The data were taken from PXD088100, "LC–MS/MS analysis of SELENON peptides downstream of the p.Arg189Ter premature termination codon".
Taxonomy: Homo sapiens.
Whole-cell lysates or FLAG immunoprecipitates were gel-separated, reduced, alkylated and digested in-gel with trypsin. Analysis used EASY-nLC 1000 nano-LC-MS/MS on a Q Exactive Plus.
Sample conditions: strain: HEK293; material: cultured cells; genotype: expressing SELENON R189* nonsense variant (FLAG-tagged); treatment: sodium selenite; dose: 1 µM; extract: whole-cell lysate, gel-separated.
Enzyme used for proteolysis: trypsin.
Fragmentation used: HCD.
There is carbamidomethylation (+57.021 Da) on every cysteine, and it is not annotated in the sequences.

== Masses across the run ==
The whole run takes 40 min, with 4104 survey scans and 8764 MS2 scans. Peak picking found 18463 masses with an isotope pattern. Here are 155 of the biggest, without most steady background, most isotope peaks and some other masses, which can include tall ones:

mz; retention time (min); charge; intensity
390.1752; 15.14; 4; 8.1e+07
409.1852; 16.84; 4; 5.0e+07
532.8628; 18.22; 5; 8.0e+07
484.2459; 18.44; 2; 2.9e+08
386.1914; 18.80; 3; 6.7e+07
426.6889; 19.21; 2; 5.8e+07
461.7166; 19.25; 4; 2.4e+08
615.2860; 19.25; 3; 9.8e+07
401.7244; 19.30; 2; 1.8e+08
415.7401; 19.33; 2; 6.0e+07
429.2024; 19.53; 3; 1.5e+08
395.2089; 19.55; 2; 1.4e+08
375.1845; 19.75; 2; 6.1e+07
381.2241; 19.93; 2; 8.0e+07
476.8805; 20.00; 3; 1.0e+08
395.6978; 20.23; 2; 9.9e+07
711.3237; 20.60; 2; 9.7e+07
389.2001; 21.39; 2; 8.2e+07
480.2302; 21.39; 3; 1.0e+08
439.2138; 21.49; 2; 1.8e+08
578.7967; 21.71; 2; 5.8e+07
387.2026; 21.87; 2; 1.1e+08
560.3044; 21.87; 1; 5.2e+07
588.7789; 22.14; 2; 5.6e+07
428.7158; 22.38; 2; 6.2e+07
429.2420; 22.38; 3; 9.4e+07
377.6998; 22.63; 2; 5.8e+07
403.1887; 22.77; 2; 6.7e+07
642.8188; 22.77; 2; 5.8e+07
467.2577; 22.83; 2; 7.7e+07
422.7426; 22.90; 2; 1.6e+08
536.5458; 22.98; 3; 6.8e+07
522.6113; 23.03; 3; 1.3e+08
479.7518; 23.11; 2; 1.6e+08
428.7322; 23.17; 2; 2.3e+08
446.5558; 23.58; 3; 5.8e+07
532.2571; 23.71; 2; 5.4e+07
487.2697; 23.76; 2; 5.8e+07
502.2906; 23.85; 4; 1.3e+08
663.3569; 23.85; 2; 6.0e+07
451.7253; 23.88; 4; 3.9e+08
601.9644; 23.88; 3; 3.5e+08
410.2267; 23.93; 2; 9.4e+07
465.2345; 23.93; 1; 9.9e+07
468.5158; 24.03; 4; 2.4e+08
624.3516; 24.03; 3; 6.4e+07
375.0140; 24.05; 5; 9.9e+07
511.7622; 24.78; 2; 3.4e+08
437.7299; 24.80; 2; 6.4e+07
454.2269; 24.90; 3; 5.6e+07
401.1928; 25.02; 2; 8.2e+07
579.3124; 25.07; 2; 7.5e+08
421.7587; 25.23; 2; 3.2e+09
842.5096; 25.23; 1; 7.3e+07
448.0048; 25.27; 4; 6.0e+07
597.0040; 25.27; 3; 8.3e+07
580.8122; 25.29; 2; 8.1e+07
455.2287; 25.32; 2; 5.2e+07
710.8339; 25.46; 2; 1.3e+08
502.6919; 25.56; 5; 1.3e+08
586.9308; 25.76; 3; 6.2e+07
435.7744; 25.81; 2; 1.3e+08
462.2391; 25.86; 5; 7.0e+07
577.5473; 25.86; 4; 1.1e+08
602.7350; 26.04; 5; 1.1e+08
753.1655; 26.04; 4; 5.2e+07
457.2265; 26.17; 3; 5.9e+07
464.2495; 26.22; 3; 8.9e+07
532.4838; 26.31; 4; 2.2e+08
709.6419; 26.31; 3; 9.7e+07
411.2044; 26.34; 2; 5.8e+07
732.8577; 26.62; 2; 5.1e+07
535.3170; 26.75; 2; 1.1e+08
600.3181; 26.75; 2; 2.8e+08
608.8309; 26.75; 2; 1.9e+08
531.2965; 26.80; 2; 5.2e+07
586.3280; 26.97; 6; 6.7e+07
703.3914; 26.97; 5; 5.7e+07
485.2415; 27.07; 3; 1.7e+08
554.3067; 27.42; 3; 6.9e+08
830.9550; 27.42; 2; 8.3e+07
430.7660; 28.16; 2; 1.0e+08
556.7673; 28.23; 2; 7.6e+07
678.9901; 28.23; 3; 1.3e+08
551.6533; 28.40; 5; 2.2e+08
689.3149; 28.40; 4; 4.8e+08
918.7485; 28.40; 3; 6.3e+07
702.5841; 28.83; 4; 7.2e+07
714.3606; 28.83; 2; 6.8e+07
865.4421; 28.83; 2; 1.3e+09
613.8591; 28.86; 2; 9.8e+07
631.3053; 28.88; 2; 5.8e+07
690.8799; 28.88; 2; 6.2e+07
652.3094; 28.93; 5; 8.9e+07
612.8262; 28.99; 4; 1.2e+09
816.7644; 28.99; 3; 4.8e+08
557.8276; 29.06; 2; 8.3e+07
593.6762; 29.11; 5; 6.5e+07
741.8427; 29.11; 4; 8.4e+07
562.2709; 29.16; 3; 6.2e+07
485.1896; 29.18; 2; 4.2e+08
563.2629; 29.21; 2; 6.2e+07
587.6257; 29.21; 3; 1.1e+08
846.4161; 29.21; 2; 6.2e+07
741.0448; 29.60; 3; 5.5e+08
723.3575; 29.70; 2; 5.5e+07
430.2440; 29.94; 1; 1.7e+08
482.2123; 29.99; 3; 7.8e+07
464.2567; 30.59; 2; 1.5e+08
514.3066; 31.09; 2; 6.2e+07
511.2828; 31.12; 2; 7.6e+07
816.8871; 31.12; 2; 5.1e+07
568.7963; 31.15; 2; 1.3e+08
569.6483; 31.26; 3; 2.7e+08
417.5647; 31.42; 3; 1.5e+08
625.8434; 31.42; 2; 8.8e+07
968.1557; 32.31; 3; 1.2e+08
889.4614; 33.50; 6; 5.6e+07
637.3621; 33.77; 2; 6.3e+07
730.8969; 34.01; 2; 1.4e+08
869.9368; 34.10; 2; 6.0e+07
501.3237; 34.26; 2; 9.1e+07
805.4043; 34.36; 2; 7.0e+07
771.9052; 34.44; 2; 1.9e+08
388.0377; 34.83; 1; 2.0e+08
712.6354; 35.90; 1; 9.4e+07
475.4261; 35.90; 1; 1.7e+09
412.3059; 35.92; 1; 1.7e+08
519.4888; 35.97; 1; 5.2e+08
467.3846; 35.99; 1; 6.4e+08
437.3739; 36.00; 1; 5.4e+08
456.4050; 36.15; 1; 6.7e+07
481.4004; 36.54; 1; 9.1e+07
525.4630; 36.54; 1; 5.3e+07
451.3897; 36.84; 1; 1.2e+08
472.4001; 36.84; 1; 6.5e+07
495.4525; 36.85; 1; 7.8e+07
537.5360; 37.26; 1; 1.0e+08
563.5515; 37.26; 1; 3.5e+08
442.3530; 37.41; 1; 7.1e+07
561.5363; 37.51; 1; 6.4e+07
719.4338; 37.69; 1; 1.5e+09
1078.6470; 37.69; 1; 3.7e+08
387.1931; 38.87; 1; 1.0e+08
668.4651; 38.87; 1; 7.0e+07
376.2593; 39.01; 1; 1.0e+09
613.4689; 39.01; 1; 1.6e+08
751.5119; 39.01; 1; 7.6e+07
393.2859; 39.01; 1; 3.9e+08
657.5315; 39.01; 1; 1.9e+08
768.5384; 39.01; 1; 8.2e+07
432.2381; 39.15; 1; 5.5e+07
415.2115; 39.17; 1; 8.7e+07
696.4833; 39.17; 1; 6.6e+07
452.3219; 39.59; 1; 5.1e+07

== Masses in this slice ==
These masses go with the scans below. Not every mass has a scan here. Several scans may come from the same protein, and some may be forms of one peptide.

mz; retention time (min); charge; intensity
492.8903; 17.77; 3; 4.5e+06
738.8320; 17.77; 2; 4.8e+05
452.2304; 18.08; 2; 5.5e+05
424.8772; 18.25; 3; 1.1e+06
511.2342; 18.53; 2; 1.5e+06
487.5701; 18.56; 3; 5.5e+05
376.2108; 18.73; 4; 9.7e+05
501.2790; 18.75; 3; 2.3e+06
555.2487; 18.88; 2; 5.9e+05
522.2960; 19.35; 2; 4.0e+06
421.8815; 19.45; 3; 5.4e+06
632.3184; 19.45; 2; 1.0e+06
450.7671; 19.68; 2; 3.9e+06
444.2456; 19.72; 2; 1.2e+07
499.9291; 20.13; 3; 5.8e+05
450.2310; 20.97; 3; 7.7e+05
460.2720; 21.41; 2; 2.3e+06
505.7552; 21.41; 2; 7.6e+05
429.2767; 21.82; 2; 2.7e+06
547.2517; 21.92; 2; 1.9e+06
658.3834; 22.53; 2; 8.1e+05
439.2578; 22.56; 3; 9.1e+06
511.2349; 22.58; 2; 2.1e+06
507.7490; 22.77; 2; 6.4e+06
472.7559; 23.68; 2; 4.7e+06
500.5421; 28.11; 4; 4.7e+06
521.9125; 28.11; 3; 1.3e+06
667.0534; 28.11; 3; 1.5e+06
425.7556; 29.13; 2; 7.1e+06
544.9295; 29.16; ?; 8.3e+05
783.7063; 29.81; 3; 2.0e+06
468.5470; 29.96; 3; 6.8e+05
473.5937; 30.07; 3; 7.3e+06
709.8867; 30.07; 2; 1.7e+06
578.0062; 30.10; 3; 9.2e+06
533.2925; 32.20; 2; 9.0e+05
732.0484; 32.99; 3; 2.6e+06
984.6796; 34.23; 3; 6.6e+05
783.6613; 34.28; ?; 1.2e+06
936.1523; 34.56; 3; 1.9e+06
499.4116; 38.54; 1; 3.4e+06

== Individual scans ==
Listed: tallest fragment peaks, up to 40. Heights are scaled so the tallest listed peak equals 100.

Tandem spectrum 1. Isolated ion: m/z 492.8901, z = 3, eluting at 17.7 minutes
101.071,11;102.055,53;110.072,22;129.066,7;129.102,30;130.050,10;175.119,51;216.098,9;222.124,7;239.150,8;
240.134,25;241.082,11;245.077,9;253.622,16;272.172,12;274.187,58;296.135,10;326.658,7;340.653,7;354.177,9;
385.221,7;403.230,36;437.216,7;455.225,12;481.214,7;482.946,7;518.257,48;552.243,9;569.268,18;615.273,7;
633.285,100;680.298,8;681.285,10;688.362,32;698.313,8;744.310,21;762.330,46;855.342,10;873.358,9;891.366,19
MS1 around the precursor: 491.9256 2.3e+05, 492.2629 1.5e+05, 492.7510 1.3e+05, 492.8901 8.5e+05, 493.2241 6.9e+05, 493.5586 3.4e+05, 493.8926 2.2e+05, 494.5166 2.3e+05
Fragment ions: 175.12: y1 | 274.19: y2 | 403.23: y3 | 518.26: y4 | 633.29: y5 | 762.33: y6 | 891.37: y7 | 385.22: y3-H2O | 615.27: y5-H2O | 744.31: y6-H2O | 873.36: y7-H2O | 239.15: b2-H2O | 240.13: b2-NH3 | 354.18: b3-NH3 | 455.23: b4-NH3 | 569.27: b5-NH3 | 698.31: b6-NH3 | 101.07: a1 | 216.10: int NT | 245.08: int ED | 102.06: imm E
Plausible peptides:
1. QKNTNEEDDEVR [99%]

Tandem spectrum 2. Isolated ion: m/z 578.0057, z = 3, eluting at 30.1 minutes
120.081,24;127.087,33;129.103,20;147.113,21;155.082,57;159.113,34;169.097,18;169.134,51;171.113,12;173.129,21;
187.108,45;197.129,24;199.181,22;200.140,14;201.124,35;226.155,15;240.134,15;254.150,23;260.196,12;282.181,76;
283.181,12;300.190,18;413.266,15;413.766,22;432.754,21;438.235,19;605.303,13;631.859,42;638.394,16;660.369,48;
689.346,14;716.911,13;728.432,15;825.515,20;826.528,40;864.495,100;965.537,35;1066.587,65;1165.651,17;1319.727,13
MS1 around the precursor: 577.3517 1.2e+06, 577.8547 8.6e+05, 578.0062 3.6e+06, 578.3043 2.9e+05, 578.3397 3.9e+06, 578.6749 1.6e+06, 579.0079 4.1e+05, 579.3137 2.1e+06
Fragment ions: 147.11: y1 | 260.20: y2 | 638.39: y5 | 864.50: y7 | 432.75: y7++ | 965.54: y8 | 1066.59: y9 | 1165.65: y10 | 631.86: y11++ | 1319.73: y12 | 660.37: y12++ | 716.91: y13++ | 187.11: b2 | 300.19: b3 | 129.10: y1-H2O | 169.10: b2-H2O | 282.18: b3-H2O | 159.11: a2 | 127.09: int GP-CO | 155.08: int GP | 169.13: int PV-CO | 171.11: int LG | 173.13: int SL-CO | 197.13: int PV | 201.12: int SL | 254.15: int GPV | 605.30: int PEHQL
Plausible peptides:
1. VSLLGPVTTPEHQLLK [99%]

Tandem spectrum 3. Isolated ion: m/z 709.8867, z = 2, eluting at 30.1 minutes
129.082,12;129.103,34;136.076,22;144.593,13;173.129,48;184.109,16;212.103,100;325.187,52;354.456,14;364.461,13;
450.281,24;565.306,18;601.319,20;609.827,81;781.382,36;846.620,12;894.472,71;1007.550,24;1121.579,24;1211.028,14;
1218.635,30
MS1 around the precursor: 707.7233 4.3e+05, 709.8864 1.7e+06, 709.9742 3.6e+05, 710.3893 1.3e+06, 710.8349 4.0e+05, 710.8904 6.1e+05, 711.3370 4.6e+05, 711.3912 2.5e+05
Fragment ions: 450.28: y3 | 565.31: y4 | 781.38: y6 | 894.47: y7 | 1007.55: y8 | 1121.58: y9 | 1218.64: y10 | 609.83: y10++ | 129.10: y1-H2O | 601.32: y10-NH3++ | 173.13: a2 | 184.11: int PN-CO | 212.10: int PN | 325.19: int LPN
Plausible peptides:
1. SLPNILTDDRFK [99%]

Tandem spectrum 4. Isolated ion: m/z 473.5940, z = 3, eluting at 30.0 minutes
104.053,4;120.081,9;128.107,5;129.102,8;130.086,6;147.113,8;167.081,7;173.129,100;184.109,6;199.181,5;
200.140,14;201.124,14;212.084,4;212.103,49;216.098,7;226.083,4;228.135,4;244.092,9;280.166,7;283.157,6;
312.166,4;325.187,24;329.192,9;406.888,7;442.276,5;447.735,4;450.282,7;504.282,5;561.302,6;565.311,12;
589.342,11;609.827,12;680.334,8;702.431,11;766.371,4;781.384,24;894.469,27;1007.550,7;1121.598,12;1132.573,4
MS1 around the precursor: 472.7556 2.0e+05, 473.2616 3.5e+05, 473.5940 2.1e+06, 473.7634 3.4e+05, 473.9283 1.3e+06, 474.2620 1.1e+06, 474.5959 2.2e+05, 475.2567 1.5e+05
Same neutral mass as scan 3, at another charge and at about the same time. The peaks in common include scan 3's y3, y4, y6, y7, y8, y9 and y10++.
Fragment ions: 147.11: y1 | 450.28: y3 | 565.31: y4 | 283.16: y4++ | 680.33: y5 | 781.38: y6 | 894.47: y7 | 447.74: y7++ | 1007.55: y8 | 504.28: y8++ | 1121.60: y9 | 561.30: y9++ | 609.83: y10++ | 406.89: y10+++ | 201.12: b2 | 129.10: y1-H2O | 130.09: y1-NH3 | 280.17: b3-H2O | 173.13: a2 | 184.11: int PN-CO | 200.14: int NI-CO | 212.10: int PN | 228.14: int NI | 325.19: int LPN | 120.08: imm F
Plausible peptides:
1. SLPNILTDDRFK [99%]

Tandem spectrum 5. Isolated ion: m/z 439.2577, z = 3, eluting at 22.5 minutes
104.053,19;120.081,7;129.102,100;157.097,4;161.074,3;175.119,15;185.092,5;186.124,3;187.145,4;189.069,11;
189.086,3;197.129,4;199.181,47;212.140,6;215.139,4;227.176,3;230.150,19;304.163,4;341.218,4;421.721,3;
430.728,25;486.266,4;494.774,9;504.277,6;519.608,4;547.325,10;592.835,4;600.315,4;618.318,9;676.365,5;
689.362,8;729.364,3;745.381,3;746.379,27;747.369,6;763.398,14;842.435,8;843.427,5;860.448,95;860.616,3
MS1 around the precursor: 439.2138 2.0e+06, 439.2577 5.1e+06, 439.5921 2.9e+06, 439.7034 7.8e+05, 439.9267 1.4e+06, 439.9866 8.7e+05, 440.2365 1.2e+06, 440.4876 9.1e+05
Fragment ions: 175.12: y1 | 547.33: y5 | 676.37: y6 | 763.40: y7 | 860.45: y8 | 430.73: y8++ | 494.77: y9++ | 227.18: b2 | 186.12: y3-H2O++ | 745.38: y7-H2O | 746.38: y7-NH3 | 842.44: y8-H2O | 843.43: y8-NH3 | 421.72: y8-H2O++ | 486.27: y9-NH3++ | 592.84: y11-H2O++ | 199.18: a2 | 157.10: int PS-CO | 185.09: int PS | 187.15: int IT-CO | 197.13: int IT-H2O | 212.14: int TK-H2O | 215.14: int IT | 230.15: int TK
Plausible peptides:
1. LITKPSEGTTLR [99%]

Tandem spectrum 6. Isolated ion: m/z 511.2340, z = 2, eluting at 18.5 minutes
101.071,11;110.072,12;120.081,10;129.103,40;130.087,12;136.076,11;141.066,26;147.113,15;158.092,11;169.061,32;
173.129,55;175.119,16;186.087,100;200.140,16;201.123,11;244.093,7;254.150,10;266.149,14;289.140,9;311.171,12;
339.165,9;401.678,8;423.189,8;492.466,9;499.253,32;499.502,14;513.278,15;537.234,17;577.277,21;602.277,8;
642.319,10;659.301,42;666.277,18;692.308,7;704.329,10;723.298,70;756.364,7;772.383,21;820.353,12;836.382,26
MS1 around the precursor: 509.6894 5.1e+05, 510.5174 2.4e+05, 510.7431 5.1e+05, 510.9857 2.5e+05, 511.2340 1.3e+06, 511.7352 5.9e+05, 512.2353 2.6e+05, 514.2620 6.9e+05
Fragment ions: 147.11: y1 | 423.19: y3 | 537.23: y4 | 666.28: y5 | 723.30: y6 | 836.38: y7 | 186.09: b2 | 129.10: y1-H2O | 130.09: y1-NH3 | 602.28: y5-CH4SO | 659.30: y6-CH4SO | 772.38: y7-CH4SO | 169.06: b2-NH3 | 339.17: b4-NH3 | 158.09: a2 | 244.09: int EN
Plausible peptides:
1. ANLGENM(ox)EK [99%]

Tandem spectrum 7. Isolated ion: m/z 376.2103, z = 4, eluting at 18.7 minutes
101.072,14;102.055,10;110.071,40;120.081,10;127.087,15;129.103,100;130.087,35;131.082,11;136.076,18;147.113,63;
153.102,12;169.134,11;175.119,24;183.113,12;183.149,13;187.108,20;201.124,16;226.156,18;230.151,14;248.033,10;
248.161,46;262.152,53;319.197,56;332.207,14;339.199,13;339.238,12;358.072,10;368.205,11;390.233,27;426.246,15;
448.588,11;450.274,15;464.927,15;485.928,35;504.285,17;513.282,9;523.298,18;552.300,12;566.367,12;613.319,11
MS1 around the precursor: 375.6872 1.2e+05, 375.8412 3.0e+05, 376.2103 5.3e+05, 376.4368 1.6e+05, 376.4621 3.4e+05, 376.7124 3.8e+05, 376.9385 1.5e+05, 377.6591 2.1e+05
Fragment ions: 147.11: y1 | 248.16: y2 | 319.20: y3 | 390.23: y4 | 226.16: b2 | 339.24: b3 | 566.37: b5 | 513.28: b9++ | 129.10: y1-H2O | 130.09: y1-NH3 | 230.15: y2-H2O | 187.11: y4-NH3++ | 450.27: b4-NH3 | 504.29: b9-H2O++ | 101.07: imm Q | 102.06: imm E
Plausible peptides:
1. KPLQVKDESSAATK [99%]

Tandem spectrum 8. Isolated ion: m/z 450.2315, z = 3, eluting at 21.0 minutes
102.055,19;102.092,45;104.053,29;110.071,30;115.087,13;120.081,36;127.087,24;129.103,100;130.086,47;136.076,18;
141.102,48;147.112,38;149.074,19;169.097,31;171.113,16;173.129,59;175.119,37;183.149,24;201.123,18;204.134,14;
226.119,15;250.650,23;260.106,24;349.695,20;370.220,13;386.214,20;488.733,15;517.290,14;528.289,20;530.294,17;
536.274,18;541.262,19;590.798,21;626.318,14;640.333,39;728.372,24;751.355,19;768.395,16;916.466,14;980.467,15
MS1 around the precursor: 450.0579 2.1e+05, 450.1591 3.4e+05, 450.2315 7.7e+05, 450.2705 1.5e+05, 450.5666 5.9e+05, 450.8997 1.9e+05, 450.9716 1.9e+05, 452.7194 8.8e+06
Fragment ions: 147.11: y1 | 536.27: y4 | 980.47: y8 | 590.80: y10++ | 626.32: y11++ | 169.10: b2 | 129.10: y1-H2O | 130.09: y1-NH3 | 141.10: a2 | 102.06: imm E | 104.05: imm M
Plausible peptides:
1. PASLSNDKLM(ox)EK [80%]

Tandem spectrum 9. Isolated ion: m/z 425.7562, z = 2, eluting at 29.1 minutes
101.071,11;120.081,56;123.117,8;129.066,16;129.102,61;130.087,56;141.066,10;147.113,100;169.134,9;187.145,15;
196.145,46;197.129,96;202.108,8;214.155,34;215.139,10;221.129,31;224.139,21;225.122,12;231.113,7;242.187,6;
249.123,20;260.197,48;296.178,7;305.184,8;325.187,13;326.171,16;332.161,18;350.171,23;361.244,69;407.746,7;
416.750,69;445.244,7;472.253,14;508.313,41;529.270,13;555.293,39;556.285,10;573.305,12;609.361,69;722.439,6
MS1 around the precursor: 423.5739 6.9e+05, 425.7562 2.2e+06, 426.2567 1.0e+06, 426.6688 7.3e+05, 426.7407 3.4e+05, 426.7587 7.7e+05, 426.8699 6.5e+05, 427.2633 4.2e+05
Fragment ions: 147.11: y1 | 260.20: y2 | 361.24: y3 | 508.31: y4 | 609.36: y5 | 305.18: y5++ | 722.44: y6 | 129.10: y1-H2O | 130.09: y1-NH3 | 242.19: y2-H2O | 296.18: y5-H2O++ | 224.14: b2-H2O | 225.12: b2-NH3 | 325.19: b3-H2O | 326.17: b3-NH3 | 472.25: b4-H2O | 573.31: b5-H2O | 101.07: a1 | 214.16: a2 | 416.75: p-H2O++ | 187.15: int LT-CO | 197.13: int LT-H2O | 215.14: int LT | 221.13: int TF-CO | 231.11: int TF-H2O | 249.12: int TF | 332.16: int TFT-H2O | 350.17: int TFT | 120.08: imm F
Plausible peptides:
1. QLTFTLK [99%]

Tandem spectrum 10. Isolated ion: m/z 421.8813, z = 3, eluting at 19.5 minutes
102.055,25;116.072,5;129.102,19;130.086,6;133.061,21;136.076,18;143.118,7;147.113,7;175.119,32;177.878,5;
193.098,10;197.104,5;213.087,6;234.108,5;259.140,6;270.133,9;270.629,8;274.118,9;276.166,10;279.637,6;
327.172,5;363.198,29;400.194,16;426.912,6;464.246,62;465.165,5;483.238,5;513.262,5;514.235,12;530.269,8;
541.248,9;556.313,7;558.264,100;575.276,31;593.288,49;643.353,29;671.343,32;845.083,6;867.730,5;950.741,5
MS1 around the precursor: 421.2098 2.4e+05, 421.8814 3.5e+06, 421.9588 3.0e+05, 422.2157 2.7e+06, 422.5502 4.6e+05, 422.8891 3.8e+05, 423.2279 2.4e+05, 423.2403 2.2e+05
Fragment ions: 175.12: y1 | 276.17: y2 | 363.20: y3 | 464.25: y4 | 593.29: y5 | 400.19: b4 | 558.26: b6 | 279.64: b6++ | 671.34: b7 | 259.14: y2-NH3 | 575.28: y5-H2O | 197.10: b2-NH3 | 270.63: b6-H2O++ | 327.17: b7-H2O++ | 530.27: a6 | 643.35: a7 | 102.06: imm E
Plausible peptides:
1. GRADTGLETSTR [99%]

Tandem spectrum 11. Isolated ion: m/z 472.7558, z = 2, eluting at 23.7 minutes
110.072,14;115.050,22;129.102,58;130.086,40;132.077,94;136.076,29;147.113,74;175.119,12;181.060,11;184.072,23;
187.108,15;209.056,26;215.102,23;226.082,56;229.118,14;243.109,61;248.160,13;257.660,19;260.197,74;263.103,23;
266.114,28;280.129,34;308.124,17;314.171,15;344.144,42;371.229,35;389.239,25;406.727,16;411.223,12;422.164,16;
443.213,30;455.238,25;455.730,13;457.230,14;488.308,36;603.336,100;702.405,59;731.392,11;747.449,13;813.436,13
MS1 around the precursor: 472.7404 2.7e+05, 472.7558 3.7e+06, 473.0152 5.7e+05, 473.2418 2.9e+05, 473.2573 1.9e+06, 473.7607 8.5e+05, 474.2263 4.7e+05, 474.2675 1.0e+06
Fragment ions: 147.11: y1 | 260.20: y2 | 389.24: y3 | 488.31: y4 | 603.34: y5 | 702.41: y6 | 243.11: b2 | 129.10: y1-H2O | 130.09: y1-NH3 | 371.23: y3-H2O | 813.44: y7-NH3 | 406.73: y7-H2O++ | 226.08: b2-NH3 | 187.11: int VD-CO | 215.10: int VD | 229.12: int VE | 314.17: int VDV | 344.14: int DVE | 443.21: int VDVE | 457.23: int DVEI
Plausible peptides:
1. NQVDVEIK [99%]

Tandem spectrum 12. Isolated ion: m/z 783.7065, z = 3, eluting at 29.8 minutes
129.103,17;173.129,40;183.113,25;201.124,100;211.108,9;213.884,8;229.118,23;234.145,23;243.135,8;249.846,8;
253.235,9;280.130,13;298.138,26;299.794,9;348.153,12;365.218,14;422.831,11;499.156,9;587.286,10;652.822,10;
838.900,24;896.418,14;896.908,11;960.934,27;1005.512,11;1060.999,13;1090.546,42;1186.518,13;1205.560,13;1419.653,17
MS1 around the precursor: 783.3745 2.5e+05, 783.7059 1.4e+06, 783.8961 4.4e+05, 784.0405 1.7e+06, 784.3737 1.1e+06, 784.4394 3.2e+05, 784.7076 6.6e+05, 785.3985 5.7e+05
Fragment ions: 234.15: y2 | 1090.55: y9 | 1205.56: y10 | 652.82: y11++ | 1419.65: y12 | 838.90: y15++ | 896.42: y16++ | 960.93: y17++ | 1061.00: y19++ | 229.12: b2 | 129.10: y1-H2O | 211.11: b2-H2O | 298.14: b3-H2O | 201.12: a2 | 243.14: int IE
Plausible peptides:
1. EVSIEDTGVDVDPEKLEMESK [90%]

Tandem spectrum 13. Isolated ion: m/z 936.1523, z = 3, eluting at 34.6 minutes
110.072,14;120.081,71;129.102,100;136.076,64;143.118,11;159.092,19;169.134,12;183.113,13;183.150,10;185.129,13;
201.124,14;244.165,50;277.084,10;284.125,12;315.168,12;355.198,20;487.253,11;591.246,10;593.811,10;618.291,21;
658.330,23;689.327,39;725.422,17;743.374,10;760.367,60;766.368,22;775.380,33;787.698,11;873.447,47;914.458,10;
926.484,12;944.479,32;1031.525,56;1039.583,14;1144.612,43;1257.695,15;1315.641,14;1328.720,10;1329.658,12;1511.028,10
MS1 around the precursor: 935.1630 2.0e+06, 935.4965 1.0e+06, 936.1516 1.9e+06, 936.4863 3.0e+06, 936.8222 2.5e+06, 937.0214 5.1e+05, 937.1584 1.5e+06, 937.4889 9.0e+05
Fragment ions: 244.17: y2 | 487.25: y4 | 618.29: y5 | 689.33: y6 | 760.37: y7 | 873.45: y8 | 944.48: y9 | 1031.53: y10 | 1144.61: y11 | 1257.70: y12 | 1328.72: y13 | 725.42: b7 | 926.48: b10 | 1039.58: b11 | 593.81: b12++ | 1315.64: b13 | 658.33: b13++ | 775.38: b15++ | 129.10: y1-H2O | 355.20: y3-H2O | 766.37: b15-H2O++ | 183.11: int SL-H2O | 185.13: int AI | 201.12: int SL | 277.08: int M(ox)E | 315.17: int GEK | 136.08: imm Y
Plausible peptides:
1. SGEKPLLGGSLM(ox)EYAILSAIAAMNEPK [99%]

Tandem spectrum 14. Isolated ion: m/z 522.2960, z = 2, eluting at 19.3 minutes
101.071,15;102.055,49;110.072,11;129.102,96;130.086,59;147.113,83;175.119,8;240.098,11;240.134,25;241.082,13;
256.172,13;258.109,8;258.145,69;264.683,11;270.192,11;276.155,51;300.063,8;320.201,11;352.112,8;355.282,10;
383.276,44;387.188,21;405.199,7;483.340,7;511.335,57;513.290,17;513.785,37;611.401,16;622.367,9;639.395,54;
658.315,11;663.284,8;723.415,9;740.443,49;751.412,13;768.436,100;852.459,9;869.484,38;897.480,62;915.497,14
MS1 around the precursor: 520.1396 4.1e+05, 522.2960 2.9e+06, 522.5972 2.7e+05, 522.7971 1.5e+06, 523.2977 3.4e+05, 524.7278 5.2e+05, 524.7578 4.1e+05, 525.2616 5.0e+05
Fragment ions: 147.11: y1 | 276.16: y2 | 405.20: y3 | 270.19: b2 | 383.28: b3 | 511.34: b4 | 256.17: b4++ | 639.40: b5 | 320.20: b5++ | 768.44: b6 | 897.48: b7 | 129.10: y1-H2O | 130.09: y1-NH3 | 258.15: y2-H2O | 387.19: y3-H2O | 622.37: b5-NH3 | 751.41: b6-NH3 | 355.28: a3 | 483.34: a4 | 611.40: a5 | 740.44: a6 | 869.48: a7 | 513.29: p-H2O++ | 513.79: p-NH3++ | 240.10: int QE-H2O | 258.11: int QE | 101.07: imm Q | 102.06: imm E
Plausible peptides:
1. RLLQQEEK [99%]

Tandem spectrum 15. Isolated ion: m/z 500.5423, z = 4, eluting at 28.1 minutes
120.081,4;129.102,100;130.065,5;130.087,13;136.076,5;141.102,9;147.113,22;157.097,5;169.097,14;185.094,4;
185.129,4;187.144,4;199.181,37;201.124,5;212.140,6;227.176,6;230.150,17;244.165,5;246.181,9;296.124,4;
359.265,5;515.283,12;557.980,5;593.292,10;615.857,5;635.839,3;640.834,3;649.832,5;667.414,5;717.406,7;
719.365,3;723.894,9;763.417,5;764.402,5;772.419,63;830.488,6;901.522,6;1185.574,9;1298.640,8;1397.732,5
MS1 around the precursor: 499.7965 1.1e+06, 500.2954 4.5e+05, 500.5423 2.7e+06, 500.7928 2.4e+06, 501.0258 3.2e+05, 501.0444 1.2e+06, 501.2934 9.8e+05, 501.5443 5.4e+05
Fragment ions: 147.11: y1 | 246.18: y2 | 359.27: y3 | 615.86: y11++ | 723.89: y13++ | 772.42: y14++ | 515.28: y14+++ | 557.98: y15+++ | 227.18: b2 | 129.10: y1-H2O | 130.09: y1-NH3 | 763.42: y14-H2O++ | 199.18: a2 | 157.10: int PS-CO | 185.09: int PS | 212.14: int TK-H2O | 230.15: int TK
Plausible peptides:
1. LITKPSEGTTLRVEDLVK [90%]

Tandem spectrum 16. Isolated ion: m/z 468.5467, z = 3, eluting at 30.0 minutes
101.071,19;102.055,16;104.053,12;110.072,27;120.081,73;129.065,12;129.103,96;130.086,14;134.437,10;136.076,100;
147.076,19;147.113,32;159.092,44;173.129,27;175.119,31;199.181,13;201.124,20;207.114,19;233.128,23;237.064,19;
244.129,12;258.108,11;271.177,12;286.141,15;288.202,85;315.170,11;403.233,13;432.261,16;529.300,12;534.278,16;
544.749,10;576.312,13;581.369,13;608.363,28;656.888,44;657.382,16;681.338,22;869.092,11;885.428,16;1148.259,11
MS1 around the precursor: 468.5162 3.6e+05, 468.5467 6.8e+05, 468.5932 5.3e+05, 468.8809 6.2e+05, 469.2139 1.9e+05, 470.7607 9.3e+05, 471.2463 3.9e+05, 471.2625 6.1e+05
Fragment ions: 175.12: y1 | 288.20: y2 | 403.23: y3 | 534.28: y4 | 681.34: y5 | 885.43: y7 | 271.18: y2-NH3 | 207.11: a2 | 104.05: imm M | 110.07: imm H | 120.08: imm F | 136.08: imm Y
Plausible peptides:
1. AYM(ox)HGFFMDIR [99%]

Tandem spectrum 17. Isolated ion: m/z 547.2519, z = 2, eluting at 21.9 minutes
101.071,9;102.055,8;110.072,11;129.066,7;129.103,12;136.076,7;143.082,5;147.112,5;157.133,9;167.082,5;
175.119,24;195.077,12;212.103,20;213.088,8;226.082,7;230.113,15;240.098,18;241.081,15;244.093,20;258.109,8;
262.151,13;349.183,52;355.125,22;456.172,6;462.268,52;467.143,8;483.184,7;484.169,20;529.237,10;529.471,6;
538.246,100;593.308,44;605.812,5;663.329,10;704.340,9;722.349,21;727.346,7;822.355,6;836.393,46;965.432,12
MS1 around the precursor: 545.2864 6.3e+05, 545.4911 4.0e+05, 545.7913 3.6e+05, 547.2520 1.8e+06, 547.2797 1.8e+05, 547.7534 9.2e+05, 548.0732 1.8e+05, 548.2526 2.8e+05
Fragment ions: 175.12: y1 | 262.15: y2 | 349.18: y3 | 462.27: y4 | 593.31: y5 | 722.35: y6 | 836.39: y7 | 965.43: y8 | 258.11: b2 | 704.34: y6-H2O | 240.10: b2-H2O | 241.08: b2-NH3 | 355.13: b3-NH3 | 483.18: b4-H2O | 484.17: b4-NH3 | 101.07: a1 | 230.11: a2 | 538.25: p-H2O++ | 226.08: int EN-H2O | 244.09: int EN | 102.06: imm E
Plausible peptides:
1. QENEMLSSR [99%]

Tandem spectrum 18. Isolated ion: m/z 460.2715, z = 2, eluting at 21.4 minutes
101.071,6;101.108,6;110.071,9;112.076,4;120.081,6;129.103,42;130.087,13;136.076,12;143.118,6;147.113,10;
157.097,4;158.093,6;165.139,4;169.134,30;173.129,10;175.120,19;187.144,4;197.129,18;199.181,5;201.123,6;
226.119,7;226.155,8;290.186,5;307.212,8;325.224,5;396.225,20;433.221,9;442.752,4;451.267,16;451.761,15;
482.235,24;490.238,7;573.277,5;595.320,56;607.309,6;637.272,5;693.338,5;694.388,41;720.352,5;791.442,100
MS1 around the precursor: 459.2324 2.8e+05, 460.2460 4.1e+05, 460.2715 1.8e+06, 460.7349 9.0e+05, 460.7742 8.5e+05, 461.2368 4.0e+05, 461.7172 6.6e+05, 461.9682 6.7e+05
Fragment ions: 175.12: y1 | 482.24: y4 | 595.32: y5 | 694.39: y6 | 791.44: y7 | 396.23: y7++ | 226.16: b2 | 325.22: b3 | 158.09: y1-NH3 | 307.21: b3-H2O | 101.11: a1 | 451.27: p-H2O++ | 451.76: p-NH3++ | 169.13: int PV-CO | 197.13: int PV | 136.08: imm Y
Plausible peptides:
1. KPVLGSYR [99%]

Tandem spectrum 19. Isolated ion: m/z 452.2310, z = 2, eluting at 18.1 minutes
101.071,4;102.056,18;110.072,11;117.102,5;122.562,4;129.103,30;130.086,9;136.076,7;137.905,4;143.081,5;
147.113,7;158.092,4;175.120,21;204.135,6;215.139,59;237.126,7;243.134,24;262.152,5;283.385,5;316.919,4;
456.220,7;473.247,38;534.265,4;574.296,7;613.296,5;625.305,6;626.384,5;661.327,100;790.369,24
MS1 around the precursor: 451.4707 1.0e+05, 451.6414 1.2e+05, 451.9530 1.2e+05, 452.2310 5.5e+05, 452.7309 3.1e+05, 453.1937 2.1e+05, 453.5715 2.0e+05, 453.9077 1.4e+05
Fragment ions: 175.12: y1 | 262.15: y2 | 473.25: y4 | 237.13: y4++ | 574.30: y5 | 661.33: y6 | 790.37: y7 | 243.13: b2 | 158.09: y1-NH3 | 456.22: y4-NH3 | 215.14: a2 | 102.06: imm E
Plausible peptides:
1. LESTPNSR [99%]

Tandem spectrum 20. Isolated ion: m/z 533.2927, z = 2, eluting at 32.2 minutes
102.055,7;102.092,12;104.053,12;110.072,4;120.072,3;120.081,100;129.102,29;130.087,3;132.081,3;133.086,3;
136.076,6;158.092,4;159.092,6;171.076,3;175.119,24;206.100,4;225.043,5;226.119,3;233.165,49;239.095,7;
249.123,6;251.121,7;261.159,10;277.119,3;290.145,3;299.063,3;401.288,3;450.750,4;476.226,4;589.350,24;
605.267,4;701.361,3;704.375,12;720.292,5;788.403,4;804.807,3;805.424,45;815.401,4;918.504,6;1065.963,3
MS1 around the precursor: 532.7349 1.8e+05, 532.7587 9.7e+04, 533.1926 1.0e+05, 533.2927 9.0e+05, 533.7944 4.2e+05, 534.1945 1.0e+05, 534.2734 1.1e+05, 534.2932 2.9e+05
Fragment ions: 175.12: y1 | 401.29: y3 | 589.35: y5 | 704.38: y6 | 805.42: y7 | 918.50: y8 | 261.16: b2 | 158.09: y1-NH3 | 788.40: y7-NH3 | 450.75: y8-H2O++ | 233.17: a2 | 104.05: imm M | 120.08: imm F
Plausible peptides:
1. FLTDGMLLR [99%]

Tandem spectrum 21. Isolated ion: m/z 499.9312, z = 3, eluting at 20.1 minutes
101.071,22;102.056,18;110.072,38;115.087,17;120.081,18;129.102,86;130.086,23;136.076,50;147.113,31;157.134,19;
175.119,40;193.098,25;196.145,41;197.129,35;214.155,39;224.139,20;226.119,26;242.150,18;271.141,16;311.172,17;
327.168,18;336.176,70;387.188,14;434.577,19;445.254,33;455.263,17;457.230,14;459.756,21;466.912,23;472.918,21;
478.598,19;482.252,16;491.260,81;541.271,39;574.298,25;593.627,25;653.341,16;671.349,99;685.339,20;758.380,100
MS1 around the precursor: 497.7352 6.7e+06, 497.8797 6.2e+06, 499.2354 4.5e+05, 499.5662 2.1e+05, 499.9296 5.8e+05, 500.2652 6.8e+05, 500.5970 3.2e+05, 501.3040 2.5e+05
Fragment ions: 147.11: y1 | 541.27: y4 | 271.14: y4++ | 685.34: y11++ | 457.23: y11+++ | 455.26: b4 | 129.10: y1-H2O | 130.09: y1-NH3 | 387.19: y3-NH3 | 653.34: y11-CH4SO++ | 478.60: p-CH4SO+++ | 101.07: imm Q | 102.06: imm E | 110.07: imm H
Plausible peptides:
1. KPQTLM(ox)ELHQEK [90%]

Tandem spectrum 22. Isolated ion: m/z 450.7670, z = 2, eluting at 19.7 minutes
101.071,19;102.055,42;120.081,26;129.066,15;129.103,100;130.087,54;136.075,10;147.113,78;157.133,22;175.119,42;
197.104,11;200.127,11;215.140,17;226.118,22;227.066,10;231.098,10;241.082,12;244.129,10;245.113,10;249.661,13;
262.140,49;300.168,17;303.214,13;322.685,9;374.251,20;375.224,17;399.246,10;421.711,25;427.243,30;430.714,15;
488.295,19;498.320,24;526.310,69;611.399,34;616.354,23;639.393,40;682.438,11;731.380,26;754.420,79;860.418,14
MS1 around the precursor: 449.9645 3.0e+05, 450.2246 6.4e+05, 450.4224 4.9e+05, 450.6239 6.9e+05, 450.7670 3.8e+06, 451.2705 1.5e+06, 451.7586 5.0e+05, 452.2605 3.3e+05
Fragment ions: 147.11: y1 | 262.14: y2 | 639.39: b5 | 754.42: b6 | 129.10: y1-H2O | 130.09: y1-NH3 | 244.13: y2-H2O | 245.11: y2-NH3 | 611.40: a5 | 102.06: imm E
Plausible peptides:
1. KPREKDK [60%]

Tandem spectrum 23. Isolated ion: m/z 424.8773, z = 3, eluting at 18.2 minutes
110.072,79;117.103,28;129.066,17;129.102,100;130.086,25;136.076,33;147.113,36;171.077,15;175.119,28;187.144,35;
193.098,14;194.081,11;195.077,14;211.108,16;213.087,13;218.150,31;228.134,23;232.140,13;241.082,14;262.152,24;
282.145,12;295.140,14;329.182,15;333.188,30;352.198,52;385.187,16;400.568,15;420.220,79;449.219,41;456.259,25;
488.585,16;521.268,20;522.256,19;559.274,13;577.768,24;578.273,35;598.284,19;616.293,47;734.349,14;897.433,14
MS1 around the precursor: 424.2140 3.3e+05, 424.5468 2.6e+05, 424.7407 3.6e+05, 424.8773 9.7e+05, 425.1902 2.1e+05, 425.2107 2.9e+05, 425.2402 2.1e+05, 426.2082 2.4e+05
Fragment ions: 175.12: y1 | 262.15: y2 | 333.19: y3 | 420.22: y4 | 521.27: y5 | 352.20: b3 | 734.35: b7-H2O | 187.14: a2 | 110.07: imm H
Plausible peptides:
1. TIHPESSTSASR [99%]

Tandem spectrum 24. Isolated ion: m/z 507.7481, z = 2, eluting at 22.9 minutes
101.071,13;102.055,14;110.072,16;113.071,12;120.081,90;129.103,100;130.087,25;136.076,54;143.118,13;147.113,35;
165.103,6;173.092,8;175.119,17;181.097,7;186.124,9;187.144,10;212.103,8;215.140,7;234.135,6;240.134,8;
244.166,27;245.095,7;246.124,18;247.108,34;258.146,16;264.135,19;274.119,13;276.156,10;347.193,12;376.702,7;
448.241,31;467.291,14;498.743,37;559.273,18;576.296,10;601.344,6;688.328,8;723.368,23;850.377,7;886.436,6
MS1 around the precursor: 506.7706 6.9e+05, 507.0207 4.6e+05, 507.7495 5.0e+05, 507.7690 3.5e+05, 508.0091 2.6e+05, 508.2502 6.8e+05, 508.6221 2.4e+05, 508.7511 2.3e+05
Fragment ions: 147.11: y1 | 276.16: y2 | 347.19: y3 | 448.24: y4 | 576.30: y5 | 723.37: y6 | 886.44: y7 | 129.10: y1-H2O | 130.09: y1-NH3 | 258.15: y2-H2O | 559.27: y5-NH3 | 274.12: b2-H2O | 850.38: b7-H2O | 101.07: a1 | 264.14: a2 | 498.74: p-H2O++ | 173.09: int TA | 102.06: imm E | 120.08: imm F | 136.08: imm Y
Plausible peptides:
1. QYFQTAEK [99%]

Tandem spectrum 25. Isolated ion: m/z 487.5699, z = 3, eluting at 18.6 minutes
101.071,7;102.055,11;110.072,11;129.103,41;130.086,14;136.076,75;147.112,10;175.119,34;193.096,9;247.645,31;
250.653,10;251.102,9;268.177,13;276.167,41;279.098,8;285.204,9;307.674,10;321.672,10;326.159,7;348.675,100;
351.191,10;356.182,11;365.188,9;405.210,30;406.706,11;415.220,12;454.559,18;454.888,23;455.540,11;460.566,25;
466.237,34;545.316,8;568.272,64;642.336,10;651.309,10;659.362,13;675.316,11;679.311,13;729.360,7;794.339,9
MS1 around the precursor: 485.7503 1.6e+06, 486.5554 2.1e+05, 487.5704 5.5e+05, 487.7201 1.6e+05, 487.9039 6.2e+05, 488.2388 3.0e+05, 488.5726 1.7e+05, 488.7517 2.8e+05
Fragment ions: 175.12: y1 | 276.17: y2 | 405.21: y3 | 568.27: y4 | 285.20: b2 | 545.32: b4 | 659.36: b5 | 651.31: y5-CH4SO | 268.18: b2-NH3 | 642.34: b5-NH3 | 321.67: b5-NH3++ | 729.36: b6-NH3 | 365.19: b6-NH3++ | 466.24: p-CH4SO+++ | 102.06: imm E | 136.08: imm Y
Plausible peptides:
1. KRPYNSM(ox)YETR [99%]

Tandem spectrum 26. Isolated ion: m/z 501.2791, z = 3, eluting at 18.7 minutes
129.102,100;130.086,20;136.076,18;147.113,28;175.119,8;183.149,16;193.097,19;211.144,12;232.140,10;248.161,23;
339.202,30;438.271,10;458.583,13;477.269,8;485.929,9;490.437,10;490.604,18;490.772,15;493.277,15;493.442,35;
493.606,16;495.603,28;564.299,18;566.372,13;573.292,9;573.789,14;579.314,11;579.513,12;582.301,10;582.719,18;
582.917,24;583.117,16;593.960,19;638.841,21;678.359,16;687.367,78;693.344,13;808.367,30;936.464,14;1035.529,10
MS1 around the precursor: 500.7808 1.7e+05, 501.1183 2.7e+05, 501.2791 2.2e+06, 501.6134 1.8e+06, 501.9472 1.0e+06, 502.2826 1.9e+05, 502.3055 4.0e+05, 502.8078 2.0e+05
Same neutral mass as scan 7, at another charge and at about the same time. Recurring here: that scan's b5, y1 and y2.
Fragment ions: 147.11: y1 | 248.16: y2 | 477.27: y5 | 564.30: y6 | 693.34: y7 | 808.37: y8 | 936.46: y9 | 1035.53: y10 | 582.30: y11++ | 638.84: y12++ | 687.37: y13++ | 458.58: y13+++ | 566.37: b5 | 678.36: b13++ | 129.10: y1-H2O | 130.09: y1-NH3 | 573.29: y11-H2O++ | 573.79: y11-NH3++ | 495.60: p-NH3+++ | 183.15: int PL-CO | 211.14: int PL | 339.20: int PLQ | 438.27: int PLQV
Plausible peptides:
1. KPLQVKDESSAATK [99%]

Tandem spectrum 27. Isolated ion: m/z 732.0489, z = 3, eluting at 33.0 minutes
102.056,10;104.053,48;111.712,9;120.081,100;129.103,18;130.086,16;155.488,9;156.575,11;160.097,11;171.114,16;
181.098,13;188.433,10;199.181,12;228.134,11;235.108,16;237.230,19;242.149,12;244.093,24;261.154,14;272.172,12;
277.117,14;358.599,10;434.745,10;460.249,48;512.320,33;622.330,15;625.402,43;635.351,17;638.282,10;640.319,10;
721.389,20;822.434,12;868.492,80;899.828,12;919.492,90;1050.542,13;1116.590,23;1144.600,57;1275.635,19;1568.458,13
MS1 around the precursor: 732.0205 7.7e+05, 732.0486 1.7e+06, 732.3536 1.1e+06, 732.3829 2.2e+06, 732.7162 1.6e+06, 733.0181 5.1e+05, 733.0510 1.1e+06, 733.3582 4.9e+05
Fragment ions: 622.33: y5 | 721.39: y6 | 822.43: y7 | 919.49: y8 | 460.25: y8++ | 1050.54: y9 | 512.32: b4 | 625.40: b5 | 868.49: b7 | 434.75: b7++ | 1144.60: b9 | 1275.64: b10 | 129.10: y1-H2O | 130.09: y1-NH3 | 242.15: int IQ | 244.09: int QD | 277.12: int FE | 102.06: imm E | 104.05: imm M | 120.08: imm F
Plausible peptides:
1. RIELIQDFEMPTVCTTIK [90%]

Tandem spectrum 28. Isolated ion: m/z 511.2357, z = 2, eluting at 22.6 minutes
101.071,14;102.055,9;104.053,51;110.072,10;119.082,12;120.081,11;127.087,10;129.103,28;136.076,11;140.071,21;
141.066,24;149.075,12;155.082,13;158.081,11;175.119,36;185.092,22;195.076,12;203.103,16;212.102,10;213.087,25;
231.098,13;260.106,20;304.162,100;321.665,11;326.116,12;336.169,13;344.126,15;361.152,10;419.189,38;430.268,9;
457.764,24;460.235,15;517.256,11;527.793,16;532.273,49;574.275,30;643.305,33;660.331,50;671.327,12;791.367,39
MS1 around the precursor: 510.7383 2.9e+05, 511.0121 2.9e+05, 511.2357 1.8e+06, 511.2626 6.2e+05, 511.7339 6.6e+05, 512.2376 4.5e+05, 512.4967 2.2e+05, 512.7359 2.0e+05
Fragment ions: 175.12: y1 | 304.16: y2 | 419.19: y3 | 532.27: y4 | 660.33: y5 | 791.37: y6 | 231.10: b2 | 643.31: y5-NH3 | 321.67: y5-H2O++ | 213.09: b2-H2O | 344.13: b3-H2O | 102.06: a1 | 203.10: a2 | 260.11: int MQ | 361.15: int TMQ | 101.07: imm Q | 104.05: imm M
Plausible peptides:
1. ETMQIDER [99%]

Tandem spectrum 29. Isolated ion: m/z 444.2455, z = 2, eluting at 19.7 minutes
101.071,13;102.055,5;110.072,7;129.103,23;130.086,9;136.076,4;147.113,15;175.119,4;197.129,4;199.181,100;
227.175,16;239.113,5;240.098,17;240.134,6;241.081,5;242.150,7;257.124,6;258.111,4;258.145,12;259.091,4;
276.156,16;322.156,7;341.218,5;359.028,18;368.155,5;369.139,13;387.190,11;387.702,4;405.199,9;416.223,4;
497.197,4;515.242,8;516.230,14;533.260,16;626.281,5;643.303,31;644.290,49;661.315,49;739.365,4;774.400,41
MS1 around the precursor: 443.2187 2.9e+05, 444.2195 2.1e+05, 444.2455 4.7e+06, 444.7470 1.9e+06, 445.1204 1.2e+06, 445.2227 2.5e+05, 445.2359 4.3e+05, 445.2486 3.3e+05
Against scan 14, the neutral mass is about 156.10 Da lighter. Recurring here: scan 14's y1, y2 and y3. Moved by the same mass: scan 14's b3 to 227.18 (b2 here).
Fragment ions: 147.11: y1 | 276.16: y2 | 405.20: y3 | 533.26: y4 | 661.32: y5 | 774.40: y6 | 387.70: y6++ | 227.18: b2 | 129.10: y1-H2O | 130.09: y1-NH3 | 258.15: y2-H2O | 387.19: y3-H2O | 515.24: y4-H2O | 516.23: y4-NH3 | 643.30: y5-H2O | 644.29: y5-NH3 | 322.16: y5-H2O++ | 199.18: a2 | 240.10: int QE-H2O | 241.08: int EE-H2O | 242.15: int LQ | 257.12: int QQ | 258.11: int QE | 259.09: int EE | 101.07: imm Q | 102.06: imm E
Plausible peptides:
1. LLQQEEK [99%]

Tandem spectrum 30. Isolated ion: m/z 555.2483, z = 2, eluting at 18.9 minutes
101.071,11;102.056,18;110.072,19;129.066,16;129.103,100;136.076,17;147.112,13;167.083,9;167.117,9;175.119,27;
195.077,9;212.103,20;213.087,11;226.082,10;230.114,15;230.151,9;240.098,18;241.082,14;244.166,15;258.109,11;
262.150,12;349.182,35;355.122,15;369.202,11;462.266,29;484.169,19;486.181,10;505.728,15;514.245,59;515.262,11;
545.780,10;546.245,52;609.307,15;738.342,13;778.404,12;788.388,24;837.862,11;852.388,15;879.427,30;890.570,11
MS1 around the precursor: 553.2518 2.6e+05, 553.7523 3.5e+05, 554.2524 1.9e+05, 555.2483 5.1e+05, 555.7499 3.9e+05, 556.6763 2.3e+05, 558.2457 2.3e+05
Against scan 17, this peptide measures about 15.99 Da heavier. Shared peaks include scan 17's b2, y1, y2, y3 and y4. Shifted by that mass: that scan's y5 to 609.31, y6 to 738.34, y7 to 852.39.
Fragment ions: 175.12: y1 | 262.15: y2 | 349.18: y3 | 462.27: y4 | 609.31: y5 | 738.34: y6 | 852.39: y7 | 258.11: b2 | 788.39: y7-CH4SO | 240.10: b2-H2O | 241.08: b2-NH3 | 355.12: b3-NH3 | 484.17: b4-NH3 | 101.07: a1 | 230.11: a2 | 546.25: p-H2O++ | 102.06: imm E
Plausible peptides:
1. QENEM(ox)LSSR [99%]

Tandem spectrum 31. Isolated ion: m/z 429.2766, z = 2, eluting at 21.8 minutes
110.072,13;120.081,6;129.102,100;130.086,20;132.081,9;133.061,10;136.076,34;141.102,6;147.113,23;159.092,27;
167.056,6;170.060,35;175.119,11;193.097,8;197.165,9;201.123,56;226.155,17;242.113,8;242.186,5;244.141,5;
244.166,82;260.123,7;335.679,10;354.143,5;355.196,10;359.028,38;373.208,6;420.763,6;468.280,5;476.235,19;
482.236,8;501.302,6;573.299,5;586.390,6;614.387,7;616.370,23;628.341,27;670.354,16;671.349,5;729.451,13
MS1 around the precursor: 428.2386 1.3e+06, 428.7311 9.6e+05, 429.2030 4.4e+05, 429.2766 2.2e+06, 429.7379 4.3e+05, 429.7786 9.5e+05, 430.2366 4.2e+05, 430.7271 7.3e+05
Fragment ions: 147.11: y1 | 244.17: y2 | 616.37: y6 | 729.45: y7 | 242.19: b2 | 501.30: b5 | 614.39: b6 | 129.10: y1-H2O | 130.09: y1-NH3 | 226.16: y2-H2O | 586.39: a6 | 420.76: p-NH3++ | 242.11: int SAT-H2O | 260.12: int SAT | 373.21: int LSAT
Plausible peptides:
1. KLSATIPK [99%]

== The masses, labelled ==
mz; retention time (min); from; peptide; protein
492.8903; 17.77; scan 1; QKNTNEEDDEVR; MRE11
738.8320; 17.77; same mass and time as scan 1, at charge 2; QKNTNEEDDEVR; MRE11
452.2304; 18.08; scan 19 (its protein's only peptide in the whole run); LESTPNSR; KMT2A (rests on one peptide)
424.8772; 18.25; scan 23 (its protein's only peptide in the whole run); TIHPESSTSASR; POC5 (rests on one peptide)
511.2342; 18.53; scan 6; ANLGENM(ox)EK; CKAP2
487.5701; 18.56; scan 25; KRPYNSM(ox)YETR; SLU7
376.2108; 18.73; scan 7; KPLQVKDESSAATK; CKAP2
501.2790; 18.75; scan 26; KPLQVKDESSAATK; CKAP2
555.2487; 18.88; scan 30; QENEM(ox)LSSR; a variant or close relative of CKAP2
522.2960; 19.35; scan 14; RLLQQEEK; NOL10
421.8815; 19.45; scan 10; GRADTGLETSTR; MRE11
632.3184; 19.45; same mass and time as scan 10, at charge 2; GRADTGLETSTR; MRE11
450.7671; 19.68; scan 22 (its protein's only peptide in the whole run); KPREKDK (uncertain); TRAF3IP1, if the peptide is right (rests on one peptide)
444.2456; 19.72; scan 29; LLQQEEK; NOL10
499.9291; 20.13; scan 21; KPQTLM(ox)ELHQEK; SLU7
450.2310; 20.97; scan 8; PASLSNDKLM(ox)EK (uncertain); CKAP2, if the peptide is right
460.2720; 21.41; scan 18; KPVLGSYR; CKAP2
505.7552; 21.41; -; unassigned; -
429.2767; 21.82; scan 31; KLSATIPK; CKAP2
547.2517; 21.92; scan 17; QENEMLSSR; a variant or close relative of CKAP2
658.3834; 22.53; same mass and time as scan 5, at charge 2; LITKPSEGTTLR; MRE11
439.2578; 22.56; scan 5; LITKPSEGTTLR; MRE11
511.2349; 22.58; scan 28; ETMQIDER; SLU7
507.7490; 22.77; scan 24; QYFQTAEK; MRE11
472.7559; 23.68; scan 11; NQVDVEIK; RACGAP1
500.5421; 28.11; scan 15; LITKPSEGTTLRVEDLVK; MRE11
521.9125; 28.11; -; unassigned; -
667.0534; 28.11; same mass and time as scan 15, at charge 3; LITKPSEGTTLRVEDLVK; MRE11
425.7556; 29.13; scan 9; QLTFTLK; NOL10
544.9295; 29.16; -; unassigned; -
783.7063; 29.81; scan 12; EVSIEDTGVDVDPEKLEMESK; CKAP2
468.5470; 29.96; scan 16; AYM(ox)HGFFMDIR; NOL10
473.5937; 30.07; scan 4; SLPNILTDDRFK; NOL10
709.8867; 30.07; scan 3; SLPNILTDDRFK; NOL10
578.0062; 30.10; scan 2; VSLLGPVTTPEHQLLK; RACGAP1
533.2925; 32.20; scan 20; FLTDGMLLR; DHX33
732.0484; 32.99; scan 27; RIELIQDFEMPTVCTTIK; NOL10
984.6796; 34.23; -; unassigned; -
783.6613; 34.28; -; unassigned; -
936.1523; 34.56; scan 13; SGEKPLLGGSLM(ox)EYAILSAIAAMNEPK; HP1BP3
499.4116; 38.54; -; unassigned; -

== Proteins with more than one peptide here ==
- Scans 1, 5, 10, 15 and 24: 5 peptides of Double-strand break repair protein MRE11 (MRE11, P49959). These scans cover residues 417-442, 509-520 and 593-604 of its 708 residues.
- Scans 2 and 11: 2 peptides of Rac GTPase-activating protein 1 (RACGAP1, Q9H0H5). These scans cover residues 77-84 and 572-587 of its 632 residues.
- Scans 3, 4, 9, 14, 16, 27 and 29: 6 peptides of Nucleolar protein 10 (NOL10, Q9BSC4). These scans cover residues 42-59, 397-407, 475-486, 566-573 and 642-648 of its 688 residues.
- Scans 6, 7, 12, 17, 18, 26, 30 and 31: 6 peptides of Cytoskeleton-associated protein 2 (CKAP2, Q8WWK9) or of its close relatives. Scan 8 may belong here too.
- Scans 21, 25 and 28: 3 peptides of Pre-mRNA-splicing factor SLU7 (SLU7, O95391). These scans cover residues 482-493 and 541-559 of its 586 residues.